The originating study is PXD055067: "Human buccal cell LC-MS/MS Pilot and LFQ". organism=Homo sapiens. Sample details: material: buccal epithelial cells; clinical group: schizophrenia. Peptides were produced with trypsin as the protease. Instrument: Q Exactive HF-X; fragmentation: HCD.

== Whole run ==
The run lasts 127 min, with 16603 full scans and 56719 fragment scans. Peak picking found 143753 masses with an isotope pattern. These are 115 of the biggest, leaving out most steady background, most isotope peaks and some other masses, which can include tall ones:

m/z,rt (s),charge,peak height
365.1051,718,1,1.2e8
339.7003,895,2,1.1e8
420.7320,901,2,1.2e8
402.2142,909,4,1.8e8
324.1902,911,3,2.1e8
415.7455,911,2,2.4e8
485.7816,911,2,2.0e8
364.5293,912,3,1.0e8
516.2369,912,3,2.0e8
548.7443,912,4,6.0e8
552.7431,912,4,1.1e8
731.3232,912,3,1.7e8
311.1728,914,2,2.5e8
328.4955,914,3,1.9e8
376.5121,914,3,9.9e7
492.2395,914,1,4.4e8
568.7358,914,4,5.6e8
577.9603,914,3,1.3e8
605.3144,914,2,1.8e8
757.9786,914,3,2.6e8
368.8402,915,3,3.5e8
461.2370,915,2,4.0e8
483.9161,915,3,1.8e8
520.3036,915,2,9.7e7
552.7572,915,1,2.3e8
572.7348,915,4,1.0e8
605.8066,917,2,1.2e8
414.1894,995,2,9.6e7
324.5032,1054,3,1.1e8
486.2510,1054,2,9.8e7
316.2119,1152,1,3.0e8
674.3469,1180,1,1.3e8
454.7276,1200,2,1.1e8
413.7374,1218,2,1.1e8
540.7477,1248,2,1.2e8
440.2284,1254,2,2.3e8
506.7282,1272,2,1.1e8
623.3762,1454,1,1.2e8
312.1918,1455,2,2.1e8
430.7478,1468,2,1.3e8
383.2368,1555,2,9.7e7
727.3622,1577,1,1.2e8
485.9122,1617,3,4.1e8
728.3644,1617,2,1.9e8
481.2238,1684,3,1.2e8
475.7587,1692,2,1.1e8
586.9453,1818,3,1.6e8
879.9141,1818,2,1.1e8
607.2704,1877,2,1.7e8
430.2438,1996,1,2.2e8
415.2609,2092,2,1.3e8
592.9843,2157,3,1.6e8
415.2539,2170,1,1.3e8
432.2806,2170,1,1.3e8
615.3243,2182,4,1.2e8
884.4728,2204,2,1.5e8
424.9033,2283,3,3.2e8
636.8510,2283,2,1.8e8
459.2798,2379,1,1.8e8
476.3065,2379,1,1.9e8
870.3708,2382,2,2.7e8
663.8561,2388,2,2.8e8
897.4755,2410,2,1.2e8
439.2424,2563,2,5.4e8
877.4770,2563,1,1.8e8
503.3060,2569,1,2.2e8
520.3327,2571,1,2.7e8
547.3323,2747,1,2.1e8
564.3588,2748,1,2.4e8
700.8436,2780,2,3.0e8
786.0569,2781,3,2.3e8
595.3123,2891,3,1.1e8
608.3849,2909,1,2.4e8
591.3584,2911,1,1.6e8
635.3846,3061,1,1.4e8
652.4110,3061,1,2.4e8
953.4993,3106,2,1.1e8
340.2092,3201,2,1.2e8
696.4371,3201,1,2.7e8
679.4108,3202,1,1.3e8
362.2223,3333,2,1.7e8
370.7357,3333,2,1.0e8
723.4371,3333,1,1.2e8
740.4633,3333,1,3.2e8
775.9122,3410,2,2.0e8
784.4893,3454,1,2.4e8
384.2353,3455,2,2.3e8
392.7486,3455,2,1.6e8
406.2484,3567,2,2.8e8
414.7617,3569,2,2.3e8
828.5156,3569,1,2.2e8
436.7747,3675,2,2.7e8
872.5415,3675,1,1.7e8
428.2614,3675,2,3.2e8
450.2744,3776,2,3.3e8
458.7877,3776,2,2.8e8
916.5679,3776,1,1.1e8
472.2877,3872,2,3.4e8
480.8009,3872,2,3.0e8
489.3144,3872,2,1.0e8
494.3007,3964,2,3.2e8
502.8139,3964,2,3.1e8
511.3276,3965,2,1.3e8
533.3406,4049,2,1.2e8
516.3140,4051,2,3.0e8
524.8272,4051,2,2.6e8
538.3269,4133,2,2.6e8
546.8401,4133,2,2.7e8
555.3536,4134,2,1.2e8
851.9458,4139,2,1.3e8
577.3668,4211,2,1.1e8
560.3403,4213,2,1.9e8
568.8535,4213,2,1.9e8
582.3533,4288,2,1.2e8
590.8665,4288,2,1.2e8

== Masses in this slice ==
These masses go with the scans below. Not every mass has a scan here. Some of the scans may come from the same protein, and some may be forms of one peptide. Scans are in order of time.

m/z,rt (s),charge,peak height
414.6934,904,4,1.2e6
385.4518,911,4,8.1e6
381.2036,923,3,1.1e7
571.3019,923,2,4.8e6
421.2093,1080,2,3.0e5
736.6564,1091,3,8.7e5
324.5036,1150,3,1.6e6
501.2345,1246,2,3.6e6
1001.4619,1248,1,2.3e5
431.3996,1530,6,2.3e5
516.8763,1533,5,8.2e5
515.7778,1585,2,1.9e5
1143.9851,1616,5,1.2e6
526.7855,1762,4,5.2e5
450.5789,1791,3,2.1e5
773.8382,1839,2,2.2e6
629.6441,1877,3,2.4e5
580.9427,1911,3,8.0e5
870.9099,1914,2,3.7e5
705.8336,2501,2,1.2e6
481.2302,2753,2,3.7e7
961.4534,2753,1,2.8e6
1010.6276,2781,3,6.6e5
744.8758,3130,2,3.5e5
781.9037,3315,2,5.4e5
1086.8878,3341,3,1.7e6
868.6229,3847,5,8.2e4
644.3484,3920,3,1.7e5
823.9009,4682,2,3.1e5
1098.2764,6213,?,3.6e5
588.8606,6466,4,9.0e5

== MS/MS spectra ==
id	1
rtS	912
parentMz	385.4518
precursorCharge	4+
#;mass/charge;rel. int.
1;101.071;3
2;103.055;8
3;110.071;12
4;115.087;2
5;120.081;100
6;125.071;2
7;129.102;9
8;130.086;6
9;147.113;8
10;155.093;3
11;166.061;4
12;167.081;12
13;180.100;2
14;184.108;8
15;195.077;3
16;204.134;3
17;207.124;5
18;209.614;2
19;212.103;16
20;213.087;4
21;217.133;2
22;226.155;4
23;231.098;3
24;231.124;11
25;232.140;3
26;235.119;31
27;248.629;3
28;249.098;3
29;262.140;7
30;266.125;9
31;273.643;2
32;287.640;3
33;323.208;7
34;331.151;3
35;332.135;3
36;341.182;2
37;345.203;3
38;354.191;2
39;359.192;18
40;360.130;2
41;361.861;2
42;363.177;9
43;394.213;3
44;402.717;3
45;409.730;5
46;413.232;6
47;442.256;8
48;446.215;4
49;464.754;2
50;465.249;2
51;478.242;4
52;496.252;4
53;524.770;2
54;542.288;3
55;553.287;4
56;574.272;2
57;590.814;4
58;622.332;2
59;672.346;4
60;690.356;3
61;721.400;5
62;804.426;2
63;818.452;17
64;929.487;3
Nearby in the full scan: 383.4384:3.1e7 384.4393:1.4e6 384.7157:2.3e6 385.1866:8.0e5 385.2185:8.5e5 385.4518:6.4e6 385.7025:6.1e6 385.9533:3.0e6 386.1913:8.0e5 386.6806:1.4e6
Best candidate: FPNPHQPPKHPDK, 0.99
From: Mucin-7 (MUC7, Q8TAX7)
Peak labels: {"y1": 147.113, "y2": 262.140, "y3": 359.192, "y3++": 180.100, "y4": 496.252, "y4++": 248.629, "y6": 721.400, "y7": 818.452, "y7++": 409.730, "y9++": 542.288, "y9+++": 361.861, "y1-H2O": 129.102, "y1-NH3": 130.086, "y3-H2O": 341.182, "y4-H2O": 478.242, "y8-NH3": 929.487, "y8-H2O++": 464.754, "y8-NH3++": 465.249, "a2": 217.133, "int. PN-CO": 184.108, "int. PH-CO": 207.124, "int. PN": 212.103, "int. PD": 213.087, "int. PK": 226.155, "int. PH": 235.119, "int. HQ": 266.125, "int. PPK": 323.208, "int. PHQ": 363.177, "int. PNPH": 446.215, "int. PNPHQ": 574.272, "int. PPKHPD": 672.346, "immonium Q": 101.071, "immonium H": 110.071, "immonium F": 120.081}

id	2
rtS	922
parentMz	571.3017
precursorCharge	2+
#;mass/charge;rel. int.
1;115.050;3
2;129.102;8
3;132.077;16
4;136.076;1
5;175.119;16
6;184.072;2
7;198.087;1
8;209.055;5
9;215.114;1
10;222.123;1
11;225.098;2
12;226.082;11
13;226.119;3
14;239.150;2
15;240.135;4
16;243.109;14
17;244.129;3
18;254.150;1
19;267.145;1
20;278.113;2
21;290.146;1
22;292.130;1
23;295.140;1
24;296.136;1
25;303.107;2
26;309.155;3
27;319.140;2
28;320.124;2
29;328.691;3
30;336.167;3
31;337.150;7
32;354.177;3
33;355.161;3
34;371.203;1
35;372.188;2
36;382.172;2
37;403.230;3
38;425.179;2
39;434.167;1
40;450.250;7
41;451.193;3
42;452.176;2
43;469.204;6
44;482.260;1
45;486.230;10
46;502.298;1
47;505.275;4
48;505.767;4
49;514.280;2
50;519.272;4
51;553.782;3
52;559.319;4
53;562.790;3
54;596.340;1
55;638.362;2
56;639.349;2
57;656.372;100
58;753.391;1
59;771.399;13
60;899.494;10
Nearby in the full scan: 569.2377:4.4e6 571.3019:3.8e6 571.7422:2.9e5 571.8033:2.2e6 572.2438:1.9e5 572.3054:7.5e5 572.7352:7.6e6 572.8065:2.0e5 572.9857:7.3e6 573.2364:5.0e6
Best candidate: NQKDPGVLDR, 0.99
From: Protein S100-A11 (S100A11, P31949)
Peak labels: {"y1": 175.119, "y2": 290.146, "y3": 403.230, "y4": 502.298, "y5": 559.319, "y6": 656.372, "y6++": 328.691, "y7": 771.399, "y8": 899.494, "y8++": 450.250, "y9++": 514.280, "b2": 243.109, "b3": 371.203, "b4": 486.230, "y6-H2O": 638.362, "y6-NH3": 639.349, "y7-H2O": 753.391, "y9-H2O++": 505.275, "y9-NH3++": 505.767, "b2-H2O": 225.098, "b2-NH3": 226.082, "b3-NH3": 354.177, "b4-NH3": 469.204, "a2": 215.114, "parent-NH3++": 562.790, "int. KD": 244.129, "int. PGV": 254.150, "int. QKD": 372.188, "int. PGVLD": 482.260}

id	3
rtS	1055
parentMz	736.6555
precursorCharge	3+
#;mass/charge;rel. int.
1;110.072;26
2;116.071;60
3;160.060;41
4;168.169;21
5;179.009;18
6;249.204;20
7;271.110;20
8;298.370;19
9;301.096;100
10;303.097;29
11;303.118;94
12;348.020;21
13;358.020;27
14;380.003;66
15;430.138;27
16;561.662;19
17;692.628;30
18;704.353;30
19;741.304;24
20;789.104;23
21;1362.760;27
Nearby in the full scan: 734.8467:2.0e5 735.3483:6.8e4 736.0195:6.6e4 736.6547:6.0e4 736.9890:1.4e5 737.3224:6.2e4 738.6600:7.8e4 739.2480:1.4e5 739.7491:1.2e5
Best candidate: M[Dioxidation]HEGDEGPGHHHKPGLGEGTP, 0.40
From: Protein S100-A9 (S100A9, P06702), if the peptide is right
Peak labels: {"y1": 116.071, "b2": 301.096, "b3": 430.138, "b13++": 741.304, "immonium H": 110.072}

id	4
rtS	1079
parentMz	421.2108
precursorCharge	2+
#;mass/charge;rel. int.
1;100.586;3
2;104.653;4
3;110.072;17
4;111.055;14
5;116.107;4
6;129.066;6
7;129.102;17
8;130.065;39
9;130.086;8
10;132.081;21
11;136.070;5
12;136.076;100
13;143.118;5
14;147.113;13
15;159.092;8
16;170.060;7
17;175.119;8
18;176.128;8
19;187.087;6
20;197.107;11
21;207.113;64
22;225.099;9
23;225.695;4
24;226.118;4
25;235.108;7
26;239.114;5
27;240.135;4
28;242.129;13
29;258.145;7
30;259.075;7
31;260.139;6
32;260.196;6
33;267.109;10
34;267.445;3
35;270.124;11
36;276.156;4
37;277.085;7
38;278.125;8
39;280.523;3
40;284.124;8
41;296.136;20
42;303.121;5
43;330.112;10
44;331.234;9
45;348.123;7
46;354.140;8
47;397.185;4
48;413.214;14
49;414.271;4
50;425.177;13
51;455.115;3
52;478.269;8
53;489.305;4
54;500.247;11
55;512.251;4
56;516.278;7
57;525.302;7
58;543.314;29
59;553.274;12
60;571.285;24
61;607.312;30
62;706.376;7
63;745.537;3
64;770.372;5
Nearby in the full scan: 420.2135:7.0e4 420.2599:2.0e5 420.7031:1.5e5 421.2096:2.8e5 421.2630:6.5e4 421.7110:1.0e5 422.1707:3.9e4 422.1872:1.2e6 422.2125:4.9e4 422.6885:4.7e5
Best candidate: AYEM[Oxidation]ALK, 0.99
From: Glycolipid transfer protein (GLTP, Q9NZD2)
Peak labels: {"y1": 147.113, "y2": 260.196, "y3": 331.234, "y4": 478.269, "y5": 607.312, "y6": 770.372, "b2": 235.108, "y1-H2O": 129.102, "y1-NH3": 130.086, "y4-CH4SO": 414.271, "y5-CH4SO": 543.314, "y6-CH4SO": 706.376, "a2": 207.113, "int. EM[Oxidation]A-H2O": 330.112, "int. EM[Oxidation]A": 348.123, "immonium Y": 136.076}

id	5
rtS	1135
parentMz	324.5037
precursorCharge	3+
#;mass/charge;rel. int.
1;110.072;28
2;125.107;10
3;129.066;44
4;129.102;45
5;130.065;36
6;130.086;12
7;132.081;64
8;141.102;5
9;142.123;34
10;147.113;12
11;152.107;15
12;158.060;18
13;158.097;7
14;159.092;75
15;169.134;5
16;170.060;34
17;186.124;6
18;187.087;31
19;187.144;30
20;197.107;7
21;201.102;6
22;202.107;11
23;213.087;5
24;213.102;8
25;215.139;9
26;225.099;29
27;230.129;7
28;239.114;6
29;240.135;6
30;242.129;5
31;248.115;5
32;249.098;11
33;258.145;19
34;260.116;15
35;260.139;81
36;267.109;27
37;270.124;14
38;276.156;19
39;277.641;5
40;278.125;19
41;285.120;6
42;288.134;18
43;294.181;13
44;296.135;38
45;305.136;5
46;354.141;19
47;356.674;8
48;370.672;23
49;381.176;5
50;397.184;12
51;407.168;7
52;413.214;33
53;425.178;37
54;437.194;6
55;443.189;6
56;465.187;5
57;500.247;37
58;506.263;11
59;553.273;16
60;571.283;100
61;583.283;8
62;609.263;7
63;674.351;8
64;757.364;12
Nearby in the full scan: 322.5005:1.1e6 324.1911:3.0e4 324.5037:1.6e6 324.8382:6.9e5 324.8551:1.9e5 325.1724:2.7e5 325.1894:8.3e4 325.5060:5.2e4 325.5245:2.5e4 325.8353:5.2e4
Best candidate: LTWASHEK, 0.99
From: Protein S100-A9 (S100A9, P06702)
Peak labels: {"y1": 147.113, "y2": 276.156, "y3": 413.214, "y4": 500.247, "y5": 571.283, "y6": 757.364, "b2": 215.139, "y1-H2O": 129.102, "y1-NH3": 130.086, "y2-H2O": 258.145, "y5-H2O": 553.273, "y6-NH3++": 370.672, "a2": 187.144, "int. ASH-H2O": 278.125, "int. ASH": 296.135, "int. SHE": 354.141, "int. ASHE": 425.178, "immonium H": 110.072, "immonium W": 159.092}

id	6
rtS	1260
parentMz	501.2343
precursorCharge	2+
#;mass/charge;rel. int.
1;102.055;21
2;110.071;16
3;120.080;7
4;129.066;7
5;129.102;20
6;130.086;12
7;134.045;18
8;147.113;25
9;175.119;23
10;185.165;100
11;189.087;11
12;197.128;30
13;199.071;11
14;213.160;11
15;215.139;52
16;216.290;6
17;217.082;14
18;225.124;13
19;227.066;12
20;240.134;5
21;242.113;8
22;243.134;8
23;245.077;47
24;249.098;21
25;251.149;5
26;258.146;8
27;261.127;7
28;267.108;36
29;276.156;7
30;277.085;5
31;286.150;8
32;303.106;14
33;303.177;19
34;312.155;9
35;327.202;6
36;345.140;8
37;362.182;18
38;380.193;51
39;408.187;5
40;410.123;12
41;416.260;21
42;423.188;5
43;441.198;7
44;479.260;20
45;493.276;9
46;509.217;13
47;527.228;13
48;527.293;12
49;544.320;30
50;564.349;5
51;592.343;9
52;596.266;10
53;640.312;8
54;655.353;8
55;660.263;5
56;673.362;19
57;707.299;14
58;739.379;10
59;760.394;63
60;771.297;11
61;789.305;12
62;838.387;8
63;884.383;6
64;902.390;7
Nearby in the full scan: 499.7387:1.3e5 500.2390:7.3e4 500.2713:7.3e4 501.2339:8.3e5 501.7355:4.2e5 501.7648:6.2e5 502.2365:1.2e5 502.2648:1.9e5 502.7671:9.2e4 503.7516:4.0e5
Best candidate: VIEHIM[Oxidation]ED, 0.99
From: Protein S100-A9 (S100A9, P06702)
Peak labels: {"y1": 134.045, "y3": 410.123, "y5": 660.263, "y6": 789.305, "y7": 902.390, "b2": 213.160, "b4": 479.260, "b4++": 240.134, "b5": 592.343, "b6": 739.379, "y2-H2O": 245.077, "y5-CH4SO": 596.266, "y6-H2O": 771.297, "y7-CH4SO": 838.387, "y7-H2O": 884.383, "a2": 185.165, "a5": 564.349, "int. IEH-H2O": 362.182, "int. IEH": 380.193, "int. IEHI": 493.276, "int. EHIM[Oxidation]": 527.228, "immonium E": 102.055, "immonium H": 110.071}

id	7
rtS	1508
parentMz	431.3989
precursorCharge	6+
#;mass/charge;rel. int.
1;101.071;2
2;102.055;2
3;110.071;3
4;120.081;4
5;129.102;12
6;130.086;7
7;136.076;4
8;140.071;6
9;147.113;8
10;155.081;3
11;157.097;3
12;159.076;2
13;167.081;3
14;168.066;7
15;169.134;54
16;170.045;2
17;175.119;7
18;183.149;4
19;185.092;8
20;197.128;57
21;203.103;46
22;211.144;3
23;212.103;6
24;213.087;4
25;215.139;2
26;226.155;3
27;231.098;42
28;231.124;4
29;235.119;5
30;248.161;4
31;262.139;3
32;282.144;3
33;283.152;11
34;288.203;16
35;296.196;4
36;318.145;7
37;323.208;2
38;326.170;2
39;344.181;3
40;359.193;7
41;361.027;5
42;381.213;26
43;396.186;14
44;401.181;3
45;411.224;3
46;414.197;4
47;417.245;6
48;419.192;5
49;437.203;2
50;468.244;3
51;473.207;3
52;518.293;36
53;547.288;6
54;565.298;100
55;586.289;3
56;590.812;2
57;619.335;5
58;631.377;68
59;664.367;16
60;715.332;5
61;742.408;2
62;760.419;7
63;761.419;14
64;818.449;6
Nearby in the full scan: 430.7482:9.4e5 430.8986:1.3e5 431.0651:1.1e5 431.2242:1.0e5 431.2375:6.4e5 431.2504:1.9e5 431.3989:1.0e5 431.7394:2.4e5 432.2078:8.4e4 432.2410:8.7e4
Best candidate: LPPSPNNPPKFPNPHQPPKHPDK isolated at M+3, 0.80
From: Mucin-7 (MUC7, Q8TAX7), if the peptide is right
Peak labels: {"y1": 147.113, "y2": 262.139, "y3": 359.193, "y7": 818.449, "y10++": 590.812, "b2": 211.144, "y1-H2O": 129.102, "y1-NH3": 130.086, "a2": 183.149, "immonium Q": 101.071, "immonium H": 110.071, "immonium F": 120.081}

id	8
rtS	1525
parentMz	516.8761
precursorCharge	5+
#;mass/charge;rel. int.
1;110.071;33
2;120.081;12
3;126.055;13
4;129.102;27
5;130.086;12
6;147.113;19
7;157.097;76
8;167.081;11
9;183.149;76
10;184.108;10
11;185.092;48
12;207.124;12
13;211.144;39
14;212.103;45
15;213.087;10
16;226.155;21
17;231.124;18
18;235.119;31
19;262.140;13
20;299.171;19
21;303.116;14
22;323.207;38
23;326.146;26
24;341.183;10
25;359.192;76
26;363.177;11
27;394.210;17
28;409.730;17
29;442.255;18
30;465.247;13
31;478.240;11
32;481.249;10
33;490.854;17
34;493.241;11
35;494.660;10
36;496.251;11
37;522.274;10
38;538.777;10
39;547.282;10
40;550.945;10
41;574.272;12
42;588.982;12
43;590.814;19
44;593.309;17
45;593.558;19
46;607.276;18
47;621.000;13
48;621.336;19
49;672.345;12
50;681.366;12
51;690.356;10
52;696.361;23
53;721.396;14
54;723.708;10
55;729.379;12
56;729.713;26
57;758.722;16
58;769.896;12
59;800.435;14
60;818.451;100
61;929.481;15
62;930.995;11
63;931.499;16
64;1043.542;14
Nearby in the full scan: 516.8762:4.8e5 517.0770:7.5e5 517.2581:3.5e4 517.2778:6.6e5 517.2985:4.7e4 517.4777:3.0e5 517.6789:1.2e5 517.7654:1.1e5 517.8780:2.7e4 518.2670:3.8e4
Relative to scan 1, the neutral mass is about 1041.57 Da heavier. Shared peaks include scan 1's y1, y2, y3, y4, y6, y7 and y7++.
Best candidate: LPPSPNNPPKFPNPHQPPKHPDK, 0.99
From: Mucin-7 (MUC7, Q8TAX7)
Peak labels: {"y1": 147.113, "y2": 262.140, "y3": 359.192, "y4": 496.251, "y6": 721.396, "y7": 818.451, "y7++": 409.730, "y10++": 590.814, "y10+++": 394.210, "y12++": 696.361, "y13++": 769.896, "y16++": 930.995, "y16+++": 621.000, "y19+++": 729.379, "b2": 211.144, "y1-H2O": 129.102, "y1-NH3": 130.086, "y3-H2O": 341.183, "y4-H2O": 478.240, "y7-H2O": 800.435, "y8-NH3": 929.481, "y8-NH3++": 465.247, "a2": 183.149, "int. PS-CO": 157.097, "int. PS-H2O": 167.081, "int. PN-CO": 184.108, "int. PS": 185.092, "int. PH-CO": 207.124, "int. PN": 212.103, "int. PD": 213.087, "int. PK": 226.155, "int. PH": 235.119, "int. PPK": 323.207, "int. PNN": 326.146, "int. PHQ": 363.177, "int. PPSPN": 493.241, "int. PNPHQ": 574.272, "int. PPKHPD": 672.345, "int. PPKFPN": 681.366, "immonium H": 110.071, "immonium F": 120.081, "y16+++ isotope": 621.336, "y19+++ isotope": 729.713, "y16++ isotope": 931.499}

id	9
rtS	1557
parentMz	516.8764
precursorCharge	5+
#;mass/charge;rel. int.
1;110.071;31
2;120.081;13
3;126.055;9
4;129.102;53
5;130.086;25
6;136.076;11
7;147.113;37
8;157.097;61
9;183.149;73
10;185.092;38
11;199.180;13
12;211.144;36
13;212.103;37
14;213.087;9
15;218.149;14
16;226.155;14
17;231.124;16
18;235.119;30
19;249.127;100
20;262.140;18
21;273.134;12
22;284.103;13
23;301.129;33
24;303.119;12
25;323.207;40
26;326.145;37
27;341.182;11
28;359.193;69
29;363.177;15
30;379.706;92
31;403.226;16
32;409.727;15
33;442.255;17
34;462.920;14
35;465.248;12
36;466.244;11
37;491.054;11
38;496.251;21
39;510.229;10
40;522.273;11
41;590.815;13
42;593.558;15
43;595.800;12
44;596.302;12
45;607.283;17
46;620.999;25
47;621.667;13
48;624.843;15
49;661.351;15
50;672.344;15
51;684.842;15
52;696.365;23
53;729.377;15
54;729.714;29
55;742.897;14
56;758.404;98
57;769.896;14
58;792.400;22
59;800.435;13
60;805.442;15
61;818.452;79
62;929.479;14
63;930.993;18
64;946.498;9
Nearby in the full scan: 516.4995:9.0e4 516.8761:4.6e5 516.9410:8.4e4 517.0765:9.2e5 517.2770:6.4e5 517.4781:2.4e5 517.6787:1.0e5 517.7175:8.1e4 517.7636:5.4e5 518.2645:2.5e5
Same precursor as scan 8. Recurring here: scan 8's y7, y7++, y10++, y12++, y13++, y16++, y16+++ and y19+++.
Best candidate: LPPSPNNPPKFPNPHQPPKHPDK, 0.99
From: Mucin-7 (MUC7, Q8TAX7)
Peak labels: {"y1": 147.113, "y2": 262.140, "y3": 359.193, "y4": 496.251, "y7": 818.452, "y7++": 409.727, "y10++": 590.815, "y12++": 696.365, "y13++": 769.896, "y16++": 930.993, "y16+++": 620.999, "y19+++": 729.377, "b2": 211.144, "y1-H2O": 129.102, "y1-NH3": 130.086, "y3-H2O": 341.182, "y7-H2O": 800.435, "y8-NH3": 929.479, "y8-NH3++": 465.248, "a2": 183.149, "int. PS-CO": 157.097, "int. PS": 185.092, "int. PN": 212.103, "int. PD": 213.087, "int. PK": 226.155, "int. PH": 235.119, "int. PPK": 323.207, "int. PNN": 326.145, "int. PHQ": 363.177, "int. PSPNN": 510.229, "int. PPSPNN": 607.283, "int. PPKHPD": 672.344, "immonium H": 110.071, "immonium F": 120.081, "y19+++ isotope": 729.714}

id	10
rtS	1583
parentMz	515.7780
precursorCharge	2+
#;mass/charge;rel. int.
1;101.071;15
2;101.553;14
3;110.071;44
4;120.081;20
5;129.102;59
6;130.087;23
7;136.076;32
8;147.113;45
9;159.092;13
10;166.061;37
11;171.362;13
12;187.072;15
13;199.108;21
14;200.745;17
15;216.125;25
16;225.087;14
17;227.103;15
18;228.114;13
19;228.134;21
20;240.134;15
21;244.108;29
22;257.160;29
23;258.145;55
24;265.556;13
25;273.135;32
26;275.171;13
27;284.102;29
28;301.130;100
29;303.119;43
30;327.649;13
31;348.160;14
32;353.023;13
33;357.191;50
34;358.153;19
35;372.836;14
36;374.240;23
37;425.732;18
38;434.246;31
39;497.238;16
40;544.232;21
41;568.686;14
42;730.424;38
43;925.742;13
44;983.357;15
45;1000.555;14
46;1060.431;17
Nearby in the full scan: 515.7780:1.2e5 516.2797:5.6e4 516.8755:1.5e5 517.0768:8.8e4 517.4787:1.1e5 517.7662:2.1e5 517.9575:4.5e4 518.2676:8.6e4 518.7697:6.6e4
Best candidate: YHGWIVQK, 0.99
From: Glycolipid transfer protein (GLTP, Q9NZD2)
Peak labels: {"y1": 147.113, "y2": 275.171, "y3": 374.240, "y6": 730.424, "y7++": 434.246, "b2": 301.130, "b3": 358.153, "b4": 544.232, "y1-H2O": 129.102, "y1-NH3": 130.087, "y2-H2O": 257.160, "y2-NH3": 258.145, "y7-NH3++": 425.732, "a2": 273.135, "int. VQ": 228.134, "int. GW": 244.108, "int. GWI": 357.191, "immonium Q": 101.071, "immonium H": 110.071, "immonium Y": 136.076, "immonium W": 159.092}

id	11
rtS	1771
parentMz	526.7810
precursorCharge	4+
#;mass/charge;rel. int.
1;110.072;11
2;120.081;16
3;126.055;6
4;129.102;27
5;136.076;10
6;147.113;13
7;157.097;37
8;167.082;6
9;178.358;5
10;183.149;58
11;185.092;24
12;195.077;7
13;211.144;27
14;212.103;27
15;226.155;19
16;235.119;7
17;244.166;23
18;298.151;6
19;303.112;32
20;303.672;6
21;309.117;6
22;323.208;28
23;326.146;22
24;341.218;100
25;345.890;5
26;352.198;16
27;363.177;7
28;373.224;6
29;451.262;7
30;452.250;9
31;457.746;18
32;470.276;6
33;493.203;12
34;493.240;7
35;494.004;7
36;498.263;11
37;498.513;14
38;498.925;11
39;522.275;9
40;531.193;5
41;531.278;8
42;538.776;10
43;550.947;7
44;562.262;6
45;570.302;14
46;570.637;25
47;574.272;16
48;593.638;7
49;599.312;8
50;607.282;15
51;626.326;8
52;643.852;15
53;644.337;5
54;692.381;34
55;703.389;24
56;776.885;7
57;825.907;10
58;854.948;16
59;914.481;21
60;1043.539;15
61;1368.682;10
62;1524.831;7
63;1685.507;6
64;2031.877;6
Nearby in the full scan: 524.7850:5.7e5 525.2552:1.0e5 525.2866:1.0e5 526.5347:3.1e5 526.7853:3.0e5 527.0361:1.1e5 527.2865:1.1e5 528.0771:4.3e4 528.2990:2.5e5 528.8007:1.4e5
Best candidate: LPPSPN[Deamidated]NPPKFPNPHQPPK, 0.35; LPPSPNN[Deamidated]PPKFPNPHQPPK, 0.30; LPPSPNNPPKFPNPHQPPK isolated at M+1, 0.10
From: Mucin-7 (MUC7, Q8TAX7), if the peptide is right
Peak labels for the leading candidate: {"y1": 147.113, "y2": 244.166, "y3": 341.218, "y5++": 303.672, "y6": 703.389, "y6++": 352.198, "y8": 914.481, "y8++": 457.746, "y9++": 531.278, "y11++": 643.852, "y12++": 692.381, "b2": 211.144, "b10++": 522.275, "b12++": 644.337, "y1-H2O": 129.102, "y2-H2O": 226.155, "y3-H2O": 323.208, "y4-NH3": 452.250, "a2": 183.149, "int. PS-CO": 157.097, "int. PS-H2O": 167.082, "int. PS": 185.092, "int. NP": 212.103, "int. PH": 235.119, "int. PHQ": 363.177, "int. PKF": 373.224, "int. PPKF": 470.276, "int. PNPHQ": 574.272, "immonium H": 110.072, "immonium F": 120.081}

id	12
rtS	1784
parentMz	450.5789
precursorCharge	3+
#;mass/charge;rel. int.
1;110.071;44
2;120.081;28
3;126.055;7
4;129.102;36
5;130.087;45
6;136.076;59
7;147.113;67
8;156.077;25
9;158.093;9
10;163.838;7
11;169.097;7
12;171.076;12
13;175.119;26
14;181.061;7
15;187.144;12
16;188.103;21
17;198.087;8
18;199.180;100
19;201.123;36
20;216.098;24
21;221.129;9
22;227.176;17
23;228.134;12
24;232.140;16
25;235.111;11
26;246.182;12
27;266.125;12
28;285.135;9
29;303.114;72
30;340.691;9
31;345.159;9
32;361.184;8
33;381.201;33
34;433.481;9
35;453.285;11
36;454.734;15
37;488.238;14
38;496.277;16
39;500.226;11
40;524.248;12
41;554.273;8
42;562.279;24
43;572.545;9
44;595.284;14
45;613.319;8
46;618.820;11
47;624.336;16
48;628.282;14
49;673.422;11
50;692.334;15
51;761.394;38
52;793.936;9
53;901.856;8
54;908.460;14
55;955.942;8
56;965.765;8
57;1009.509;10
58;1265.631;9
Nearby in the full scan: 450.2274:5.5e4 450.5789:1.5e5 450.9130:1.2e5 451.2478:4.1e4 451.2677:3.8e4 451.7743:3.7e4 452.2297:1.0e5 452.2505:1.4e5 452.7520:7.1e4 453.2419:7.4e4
Best candidate: IINTFHQYSVK, 0.99
From: Protein S100-A9 (S100A9, P06702)
Peak labels: {"y1": 147.113, "y2": 246.182, "y4": 496.277, "y5": 624.336, "y6": 761.394, "y6++": 381.201, "y7": 908.460, "y7++": 454.734, "y8": 1009.509, "y9++": 562.279, "y10++": 618.820, "b2": 227.176, "y1-H2O": 129.102, "y1-NH3": 130.087, "a2": 199.180, "int. NT-CO": 188.103, "int. NT-H2O": 198.087, "int. NT": 216.098, "int. IN": 228.134, "int. HQ": 266.125, "int. FH": 285.135, "int. NTFH": 500.226, "immonium H": 110.071, "immonium F": 120.081, "immonium Y": 136.076}

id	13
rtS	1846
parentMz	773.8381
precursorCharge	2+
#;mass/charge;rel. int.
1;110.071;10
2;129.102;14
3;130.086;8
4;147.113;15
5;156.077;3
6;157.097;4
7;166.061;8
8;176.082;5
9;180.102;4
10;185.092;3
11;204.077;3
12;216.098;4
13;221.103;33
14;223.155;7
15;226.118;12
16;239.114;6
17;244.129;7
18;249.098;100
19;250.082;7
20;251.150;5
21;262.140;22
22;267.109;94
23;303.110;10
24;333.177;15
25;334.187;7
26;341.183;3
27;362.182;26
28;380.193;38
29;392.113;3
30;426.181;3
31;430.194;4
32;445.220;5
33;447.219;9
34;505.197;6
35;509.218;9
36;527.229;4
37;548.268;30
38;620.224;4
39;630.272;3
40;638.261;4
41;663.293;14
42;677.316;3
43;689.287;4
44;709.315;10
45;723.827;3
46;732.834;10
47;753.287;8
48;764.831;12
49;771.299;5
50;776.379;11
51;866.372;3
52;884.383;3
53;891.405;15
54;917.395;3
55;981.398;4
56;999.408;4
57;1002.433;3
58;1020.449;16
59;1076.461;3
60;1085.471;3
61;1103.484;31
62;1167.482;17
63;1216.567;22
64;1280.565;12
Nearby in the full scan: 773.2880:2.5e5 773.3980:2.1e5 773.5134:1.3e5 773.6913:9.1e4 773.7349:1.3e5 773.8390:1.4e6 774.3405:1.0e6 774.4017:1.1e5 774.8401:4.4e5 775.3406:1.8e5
Best candidate: EHIM[Oxidation]EDLDTNADK, 0.99
From: Protein S100-A9 (S100A9, P06702)
Peak labels: {"y1": 147.113, "y2": 262.140, "y3": 333.177, "y4": 447.219, "y5": 548.268, "y6": 663.293, "y7": 776.379, "y8": 891.405, "y9": 1020.449, "y10": 1167.482, "y11": 1280.565, "y12++": 709.315, "b2": 267.109, "b3": 380.193, "b4": 527.229, "b6": 771.299, "b7": 884.383, "b8": 999.408, "y1-H2O": 129.102, "y1-NH3": 130.086, "y2-H2O": 244.129, "y4-NH3": 430.194, "y9-H2O": 1002.433, "y10-CH4SO": 1103.484, "y11-CH4SO": 1216.567, "y12-CH4SO++": 677.316, "b2-H2O": 249.098, "b3-H2O": 362.182, "b4-H2O": 509.218, "b5-H2O": 638.261, "b6-H2O": 753.287, "b7-H2O": 866.372, "b8-H2O": 981.398, "a2": 239.114, "parent-H2O++": 764.831, "int. TN": 216.098, "int. HI-CO": 223.155, "int. HI": 251.150, "int. M[Oxidation]ED": 392.113, "int. IM[Oxidation]ED": 505.197, "immonium H": 110.071}

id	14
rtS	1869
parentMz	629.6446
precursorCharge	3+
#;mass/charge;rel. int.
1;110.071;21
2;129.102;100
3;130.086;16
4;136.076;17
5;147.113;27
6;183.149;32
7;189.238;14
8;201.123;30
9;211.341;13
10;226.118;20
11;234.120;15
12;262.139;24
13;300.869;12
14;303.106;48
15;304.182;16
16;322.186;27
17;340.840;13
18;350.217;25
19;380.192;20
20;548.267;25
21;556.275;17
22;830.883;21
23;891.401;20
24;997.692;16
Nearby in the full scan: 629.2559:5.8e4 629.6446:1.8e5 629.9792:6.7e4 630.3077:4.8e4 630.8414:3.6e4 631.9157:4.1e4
Against scan 13, the neutral mass is about 340.25 Da heavier. Shared peaks include that scan's y1, y2, y5 and y8.
Best candidate: KVIEHIM[Oxidation]EDLDTNADK, 0.90
From: Protein S100-A9 (S100A9, P06702)
Peak labels: {"y1": 147.113, "y2": 262.139, "y5": 548.267, "y8": 891.401, "b5++": 304.182, "b9++": 556.275, "y1-H2O": 129.102, "y1-NH3": 130.086, "int. IEH": 380.192, "immonium H": 110.071}

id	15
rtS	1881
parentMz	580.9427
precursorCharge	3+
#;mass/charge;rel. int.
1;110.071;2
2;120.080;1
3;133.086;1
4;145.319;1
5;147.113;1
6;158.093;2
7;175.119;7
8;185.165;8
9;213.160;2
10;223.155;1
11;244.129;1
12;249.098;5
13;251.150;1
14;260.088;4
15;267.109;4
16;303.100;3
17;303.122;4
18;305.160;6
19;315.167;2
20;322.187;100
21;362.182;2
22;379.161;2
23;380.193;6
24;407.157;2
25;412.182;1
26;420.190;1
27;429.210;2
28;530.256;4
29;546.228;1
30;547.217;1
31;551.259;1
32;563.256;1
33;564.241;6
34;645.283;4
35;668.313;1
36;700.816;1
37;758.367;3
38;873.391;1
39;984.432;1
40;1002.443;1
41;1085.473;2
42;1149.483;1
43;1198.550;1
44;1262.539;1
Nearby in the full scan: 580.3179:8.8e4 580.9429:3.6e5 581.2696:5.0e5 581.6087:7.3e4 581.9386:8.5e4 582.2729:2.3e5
Compared with scan 6, this peptide measures about 739.35 Da heavier. Shared peaks include scan 6's b2. Shifted by that mass: scan 6's y1 to 873.391 (y8 here), y3 to 1149.483 (y10 here).
Best candidate: VIEHIM[Oxidation]EDLDTNAD[Dehydrated]K, 0.90
From: Protein S100-A9 (S100A9, P06702)
Peak labels: {"y1": 147.113, "y2": 244.129, "y3": 315.167, "y4": 429.210, "y5": 530.256, "y6": 645.283, "y7": 758.367, "y8": 873.391, "y9": 1002.443, "y10": 1149.483, "y11": 1262.539, "b2": 213.160, "y4-NH3": 412.182, "y9-H2O": 984.432, "y10-CH4SO": 1085.473, "y11-CH4SO": 1198.550, "a2": 185.165, "immonium H": 110.071}

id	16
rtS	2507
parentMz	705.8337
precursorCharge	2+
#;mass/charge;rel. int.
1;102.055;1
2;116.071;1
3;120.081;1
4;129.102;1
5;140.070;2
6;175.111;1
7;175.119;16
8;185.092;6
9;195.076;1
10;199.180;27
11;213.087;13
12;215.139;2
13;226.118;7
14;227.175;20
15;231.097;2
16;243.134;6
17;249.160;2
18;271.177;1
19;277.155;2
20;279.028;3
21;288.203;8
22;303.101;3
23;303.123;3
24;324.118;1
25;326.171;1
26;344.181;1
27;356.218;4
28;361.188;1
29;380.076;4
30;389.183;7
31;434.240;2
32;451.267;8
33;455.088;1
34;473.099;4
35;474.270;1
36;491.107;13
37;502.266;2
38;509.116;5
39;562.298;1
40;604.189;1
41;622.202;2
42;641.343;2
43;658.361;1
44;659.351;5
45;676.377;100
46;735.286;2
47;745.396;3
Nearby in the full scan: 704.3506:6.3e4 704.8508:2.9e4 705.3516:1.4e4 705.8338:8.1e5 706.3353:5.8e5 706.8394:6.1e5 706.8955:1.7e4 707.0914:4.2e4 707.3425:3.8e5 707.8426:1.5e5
Best candidate: M[Oxidation]TDEEIMEKLR, 0.85
From: Serine/threonine-protein kinase PAK 2 (PAK2, Q13177)
Peak labels: {"y1": 175.119, "y2": 288.203, "y5": 676.377, "b5": 622.202, "b6": 735.286, "y2-NH3": 271.177, "y5-NH3": 659.351, "b2-CH4SO": 185.092, "b5-H2O": 604.189, "int. EI-CO": 215.139, "int. EI": 243.134, "int. MEK": 389.183, "int. IMEK": 502.266, "immonium E": 102.055}

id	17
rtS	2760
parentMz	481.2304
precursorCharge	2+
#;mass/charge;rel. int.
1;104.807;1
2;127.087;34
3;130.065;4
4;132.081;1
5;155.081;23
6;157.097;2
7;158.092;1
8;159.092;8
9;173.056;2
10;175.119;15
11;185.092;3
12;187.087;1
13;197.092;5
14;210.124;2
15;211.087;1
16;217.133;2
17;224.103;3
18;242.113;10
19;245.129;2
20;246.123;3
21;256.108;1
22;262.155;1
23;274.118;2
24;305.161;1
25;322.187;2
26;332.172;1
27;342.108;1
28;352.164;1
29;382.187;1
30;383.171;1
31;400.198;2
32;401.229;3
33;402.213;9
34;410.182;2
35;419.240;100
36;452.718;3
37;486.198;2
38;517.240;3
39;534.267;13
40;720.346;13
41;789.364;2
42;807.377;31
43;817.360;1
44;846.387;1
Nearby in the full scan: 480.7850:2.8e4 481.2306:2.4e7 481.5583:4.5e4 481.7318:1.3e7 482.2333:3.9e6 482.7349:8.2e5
Best candidate: GPSWDPFR, 0.99
From: Heat shock protein beta-1 (HSPB1, P04792)
Peak labels: {"y1": 175.119, "y2": 322.187, "y3": 419.240, "y4": 534.267, "y5": 720.346, "y6": 807.377, "y7++": 452.718, "b2": 155.081, "b3": 242.113, "y1-NH3": 158.092, "y2-NH3": 305.161, "y3-H2O": 401.229, "y3-NH3": 402.213, "y4-NH3": 517.240, "y5-NH3++": 352.164, "y6-H2O": 789.364, "b3-H2O": 224.103, "b4-H2O": 410.182, "a2": 127.087, "int. PS-CO": 157.097, "int. PS": 185.092, "int. PF-CO": 217.133, "int. PF": 245.129, "int. SW-CO": 246.123, "int. SW-H2O": 256.108, "int. SW": 274.118, "int. PSWD": 486.198, "immonium W": 159.092}

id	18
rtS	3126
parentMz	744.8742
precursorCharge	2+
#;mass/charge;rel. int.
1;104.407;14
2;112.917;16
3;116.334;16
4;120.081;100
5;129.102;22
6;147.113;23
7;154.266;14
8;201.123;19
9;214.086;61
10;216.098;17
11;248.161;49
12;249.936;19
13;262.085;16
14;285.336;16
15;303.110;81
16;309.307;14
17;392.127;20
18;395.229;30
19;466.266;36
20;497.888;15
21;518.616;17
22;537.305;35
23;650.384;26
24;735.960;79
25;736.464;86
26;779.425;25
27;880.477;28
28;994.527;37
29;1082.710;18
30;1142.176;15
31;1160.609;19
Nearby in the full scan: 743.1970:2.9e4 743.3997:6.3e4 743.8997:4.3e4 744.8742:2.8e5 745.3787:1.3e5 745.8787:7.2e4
Best candidate: LSFM[Oxidation]NTELAAFTK, 0.99
From: Protein S100-A11 (S100A11, P31949)
Peak labels: {"y1": 147.113, "y2": 248.161, "y3": 395.229, "y4": 466.266, "y5": 537.305, "y6": 650.384, "y7": 779.425, "y8": 880.477, "y9": 994.527, "b2": 201.123, "y1-H2O": 129.102, "int. NT": 216.098, "int. M[Oxidation]N": 262.085, "immonium F": 120.081}

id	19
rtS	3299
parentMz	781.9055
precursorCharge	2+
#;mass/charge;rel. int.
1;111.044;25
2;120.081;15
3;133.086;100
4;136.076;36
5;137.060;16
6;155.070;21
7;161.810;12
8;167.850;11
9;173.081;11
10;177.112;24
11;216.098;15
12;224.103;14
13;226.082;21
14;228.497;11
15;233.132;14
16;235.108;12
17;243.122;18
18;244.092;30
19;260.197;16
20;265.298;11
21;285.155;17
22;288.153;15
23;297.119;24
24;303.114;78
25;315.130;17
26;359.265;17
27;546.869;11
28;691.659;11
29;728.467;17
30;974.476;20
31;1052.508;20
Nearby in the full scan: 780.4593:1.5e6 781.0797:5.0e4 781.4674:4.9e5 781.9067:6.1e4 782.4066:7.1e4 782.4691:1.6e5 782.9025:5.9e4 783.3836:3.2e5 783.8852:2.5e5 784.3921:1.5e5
Best candidate: ENAYDLEANLAVLK, 0.80
From: Eukaryotic translation initiation factor 3 subunit K (EIF3K, Q9UBQ5), if the peptide is right
Peak labels: {"y2": 260.197, "y3": 359.265, "y7": 728.467, "b2": 244.092, "b3": 315.130, "b2-H2O": 226.082, "b3-H2O": 297.119, "a2": 216.098, "immonium Y": 136.076}

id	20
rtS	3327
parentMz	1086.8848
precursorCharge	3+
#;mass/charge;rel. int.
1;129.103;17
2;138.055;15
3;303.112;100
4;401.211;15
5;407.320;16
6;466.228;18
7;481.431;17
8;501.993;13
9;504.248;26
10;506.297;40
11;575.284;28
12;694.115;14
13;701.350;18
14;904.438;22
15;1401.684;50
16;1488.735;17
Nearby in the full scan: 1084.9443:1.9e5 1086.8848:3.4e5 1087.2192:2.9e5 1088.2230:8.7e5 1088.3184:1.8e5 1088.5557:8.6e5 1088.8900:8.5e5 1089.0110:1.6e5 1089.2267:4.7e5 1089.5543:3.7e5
Best candidate: KYTLPPGVDPTQVSSSLSPEGTLTVEAPM[Dioxidation]PK, 0.40
From: Heat shock protein beta-1 (HSPB1, P04792), if the peptide is right
Peak labels: {"y4": 504.248, "y5": 575.284, "y8": 904.438, "y13": 1401.684, "y13++": 701.350, "y14": 1488.735, "b4": 506.297, "y1-H2O": 129.103, "int. PPGVD": 466.228}

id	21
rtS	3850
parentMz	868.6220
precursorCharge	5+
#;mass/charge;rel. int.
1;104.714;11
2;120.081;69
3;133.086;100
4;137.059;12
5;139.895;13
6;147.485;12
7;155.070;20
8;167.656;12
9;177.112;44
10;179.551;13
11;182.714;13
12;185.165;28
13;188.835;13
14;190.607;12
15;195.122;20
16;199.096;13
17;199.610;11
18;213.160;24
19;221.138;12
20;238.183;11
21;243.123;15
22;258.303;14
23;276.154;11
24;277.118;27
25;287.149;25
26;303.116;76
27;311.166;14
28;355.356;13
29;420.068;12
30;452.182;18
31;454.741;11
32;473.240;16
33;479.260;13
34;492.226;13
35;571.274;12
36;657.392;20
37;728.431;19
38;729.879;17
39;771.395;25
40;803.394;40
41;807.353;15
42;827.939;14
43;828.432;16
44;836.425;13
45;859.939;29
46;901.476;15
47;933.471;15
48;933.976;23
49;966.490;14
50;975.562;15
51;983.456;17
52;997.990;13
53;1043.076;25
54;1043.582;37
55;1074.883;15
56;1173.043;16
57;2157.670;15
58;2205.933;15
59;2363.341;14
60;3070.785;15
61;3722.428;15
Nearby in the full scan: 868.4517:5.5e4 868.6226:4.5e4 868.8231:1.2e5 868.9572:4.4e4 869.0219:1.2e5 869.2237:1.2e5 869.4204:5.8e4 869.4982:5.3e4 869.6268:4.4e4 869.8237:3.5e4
Best candidate: VIEHIM[Oxidation]EDLDTNADKQLSFEEFIMLM[Dioxidation]ARLTWASHEK, 0.20; VIEHIM[Oxidation]EDLDTNADKQLSFEEFIMLMARLTW[Dioxidation]ASHEK, 0.10; VIEHIM[Oxidation]EDLDTNADKQLSFEEFIM[Dioxidation]LMARLTWASHEK, 0.10
From: Protein S100-A9 (S100A9, P06702), if the peptide is right
Peak labels for the leading candidate: {"y2": 276.154, "y5": 571.274, "y13++": 803.394, "y14++": 859.939, "y15++": 933.471, "y16++": 997.990, "b2": 213.160, "b4": 479.260, "b8": 983.456, "b8++": 492.226, "b20++": 1173.043, "a2": 185.165, "immonium F": 120.081, "y15++ isotope": 933.976}

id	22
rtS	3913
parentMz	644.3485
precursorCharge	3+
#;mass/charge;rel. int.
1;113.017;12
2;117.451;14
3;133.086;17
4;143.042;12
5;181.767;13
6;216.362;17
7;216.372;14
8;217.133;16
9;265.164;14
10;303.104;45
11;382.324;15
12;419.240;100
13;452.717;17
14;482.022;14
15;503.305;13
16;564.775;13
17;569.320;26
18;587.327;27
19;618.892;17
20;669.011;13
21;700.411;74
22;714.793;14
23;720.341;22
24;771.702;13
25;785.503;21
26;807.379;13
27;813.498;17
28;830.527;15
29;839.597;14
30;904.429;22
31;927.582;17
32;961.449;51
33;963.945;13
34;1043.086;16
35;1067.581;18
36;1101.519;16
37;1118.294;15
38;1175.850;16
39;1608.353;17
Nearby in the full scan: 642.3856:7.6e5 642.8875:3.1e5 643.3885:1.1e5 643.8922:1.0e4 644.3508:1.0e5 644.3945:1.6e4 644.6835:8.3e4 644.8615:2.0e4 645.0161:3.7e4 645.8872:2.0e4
Best candidate: RVPFSLLRGPSWDPFR isolated at M+1, 0.90
From: Heat shock protein beta-1 (HSPB1, P04792)
Peak labels: {"y3": 419.240, "y5": 720.341, "y6": 807.379, "y7": 904.429, "y7++": 452.717, "y8": 961.449, "b5": 587.327, "b6": 700.411, "b7": 813.498, "b5-H2O": 569.320, "a7": 785.503}

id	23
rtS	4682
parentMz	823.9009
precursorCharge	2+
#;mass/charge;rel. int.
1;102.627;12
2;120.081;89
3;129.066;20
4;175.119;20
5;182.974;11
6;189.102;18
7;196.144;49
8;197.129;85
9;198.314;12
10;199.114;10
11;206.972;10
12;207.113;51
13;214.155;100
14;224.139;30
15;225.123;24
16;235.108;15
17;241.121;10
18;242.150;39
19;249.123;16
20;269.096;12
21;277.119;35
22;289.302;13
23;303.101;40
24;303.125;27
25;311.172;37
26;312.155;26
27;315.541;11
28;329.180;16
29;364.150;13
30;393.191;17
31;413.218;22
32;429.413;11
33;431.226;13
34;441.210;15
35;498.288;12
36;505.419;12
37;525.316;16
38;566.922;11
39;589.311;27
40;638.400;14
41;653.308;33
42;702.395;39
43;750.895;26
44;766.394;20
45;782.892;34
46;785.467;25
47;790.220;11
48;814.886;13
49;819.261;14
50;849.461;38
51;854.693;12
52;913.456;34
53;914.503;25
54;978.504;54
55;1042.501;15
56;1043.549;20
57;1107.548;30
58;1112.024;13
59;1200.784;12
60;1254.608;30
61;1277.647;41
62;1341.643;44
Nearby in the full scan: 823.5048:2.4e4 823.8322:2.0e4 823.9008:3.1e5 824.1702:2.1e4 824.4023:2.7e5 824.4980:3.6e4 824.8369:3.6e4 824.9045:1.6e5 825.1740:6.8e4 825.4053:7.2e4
Best candidate: QLSFEEFIM[Oxidation]LM[Oxidation]AR, 0.99
From: Protein S100-A9 (S100A9, P06702)
Peak labels: {"y1": 175.119, "y3": 393.191, "y5": 653.308, "y6": 766.394, "y7": 913.456, "y8": 1042.501, "b2": 242.150, "b3": 329.180, "b10": 1254.608, "y5-CH4SO": 589.311, "y6-CH4SO": 702.395, "y7-CH4SO": 849.461, "y8-CH4SO": 978.504, "y9-CH4SO": 1107.548, "y11-CH4SO": 1341.643, "b2-H2O": 224.139, "b2-NH3": 225.123, "b3-H2O": 311.172, "b3-NH3": 312.155, "a2": 214.155, "parent-H2O++": 814.886, "int. SFE": 364.150, "immonium F": 120.081}

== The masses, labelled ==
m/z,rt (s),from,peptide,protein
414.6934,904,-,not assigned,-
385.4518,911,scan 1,FPNPHQPPKHPDK,MUC7
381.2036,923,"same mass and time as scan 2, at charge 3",NQKDPGVLDR,S100A11
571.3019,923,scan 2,NQKDPGVLDR,S100A11
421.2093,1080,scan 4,AYEM[Oxidation]ALK,GLTP
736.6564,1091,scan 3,M[Dioxidation]HEGDEGPGHHHKPGLGEGTP (only a guess),"S100A9, if the peptide is right"
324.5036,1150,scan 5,LTWASHEK,S100A9
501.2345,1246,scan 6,VIEHIM[Oxidation]ED,S100A9
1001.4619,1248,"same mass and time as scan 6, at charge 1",VIEHIM[Oxidation]ED,S100A9
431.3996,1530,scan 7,LPPSPNNPPKFPNPHQPPKHPDK isolated at M+3 (uncertain),"MUC7, if the peptide is right"
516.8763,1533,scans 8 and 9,LPPSPNNPPKFPNPHQPPKHPDK,MUC7
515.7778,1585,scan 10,YHGWIVQK,GLTP
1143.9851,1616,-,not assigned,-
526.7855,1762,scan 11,LPPSPN[Deamidated]NPPKFPNPHQPPK (only a guess),"MUC7, if the peptide is right"
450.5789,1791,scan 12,IINTFHQYSVK,S100A9
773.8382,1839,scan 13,EHIM[Oxidation]EDLDTNADK,S100A9
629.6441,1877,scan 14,KVIEHIM[Oxidation]EDLDTNADK,S100A9
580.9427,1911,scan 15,VIEHIM[Oxidation]EDLDTNAD[Dehydrated]K,S100A9
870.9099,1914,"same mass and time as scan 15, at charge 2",VIEHIM[Oxidation]EDLDTNAD[Dehydrated]K,S100A9
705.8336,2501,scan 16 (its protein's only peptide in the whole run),M[Oxidation]TDEEIMEKLR,PAK2 (rests on one peptide)
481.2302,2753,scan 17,GPSWDPFR,HSPB1
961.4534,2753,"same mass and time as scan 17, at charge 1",GPSWDPFR,HSPB1
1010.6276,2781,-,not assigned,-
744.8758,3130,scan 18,LSFM[Oxidation]NTELAAFTK,S100A11
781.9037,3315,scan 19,ENAYDLEANLAVLK (uncertain),"EIF3K, if the peptide is right"
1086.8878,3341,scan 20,KYTLPPGVDPTQVSSSLSPEGTLTVEAPM[Dioxidation]PK (only a guess),"HSPB1, if the peptide is right"
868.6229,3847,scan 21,VIEHIM[Oxidation]EDLDTNADKQLSFEEFIMLM[Dioxidation]ARLTWASHEK (only a guess),"S100A9, if the peptide is right"
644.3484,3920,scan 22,RVPFSLLRGPSWDPFR isolated at M+1,HSPB1
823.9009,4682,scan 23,QLSFEEFIM[Oxidation]LM[Oxidation]AR,S100A9
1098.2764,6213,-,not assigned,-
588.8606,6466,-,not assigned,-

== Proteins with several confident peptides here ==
- Scans 1, 8 and 9: 2 peptides of Mucin-7 (MUC7, Q8TAX7). These scans cover residues 74-96 of its 377 residues. Scans 7 and 11 may belong here too.
- Scans 2 and 18: 2 peptides of Protein S100-A11 (S100A11, P31949). These scans cover residues 40-62 of its 105 residues.
- Scans 4 and 10: 2 peptides of Glycolipid transfer protein (GLTP, Q9NZD2). These scans cover residues 131-137 and 139-146 of its 209 residues.
- Scans 5, 6, 12, 13, 14, 15 and 23: 7 peptides of Protein S100-A9 (S100A9, P06702). These scans cover residues 15-25 and 57-93 of its 114 residues. Scans 3 and 21 may belong here too.
- Scans 17 and 22: 2 peptides of Heat shock protein beta-1 (HSPB1, P04792). These scans cover residues 5-20 of its 205 residues. Scan 20 may belong here too.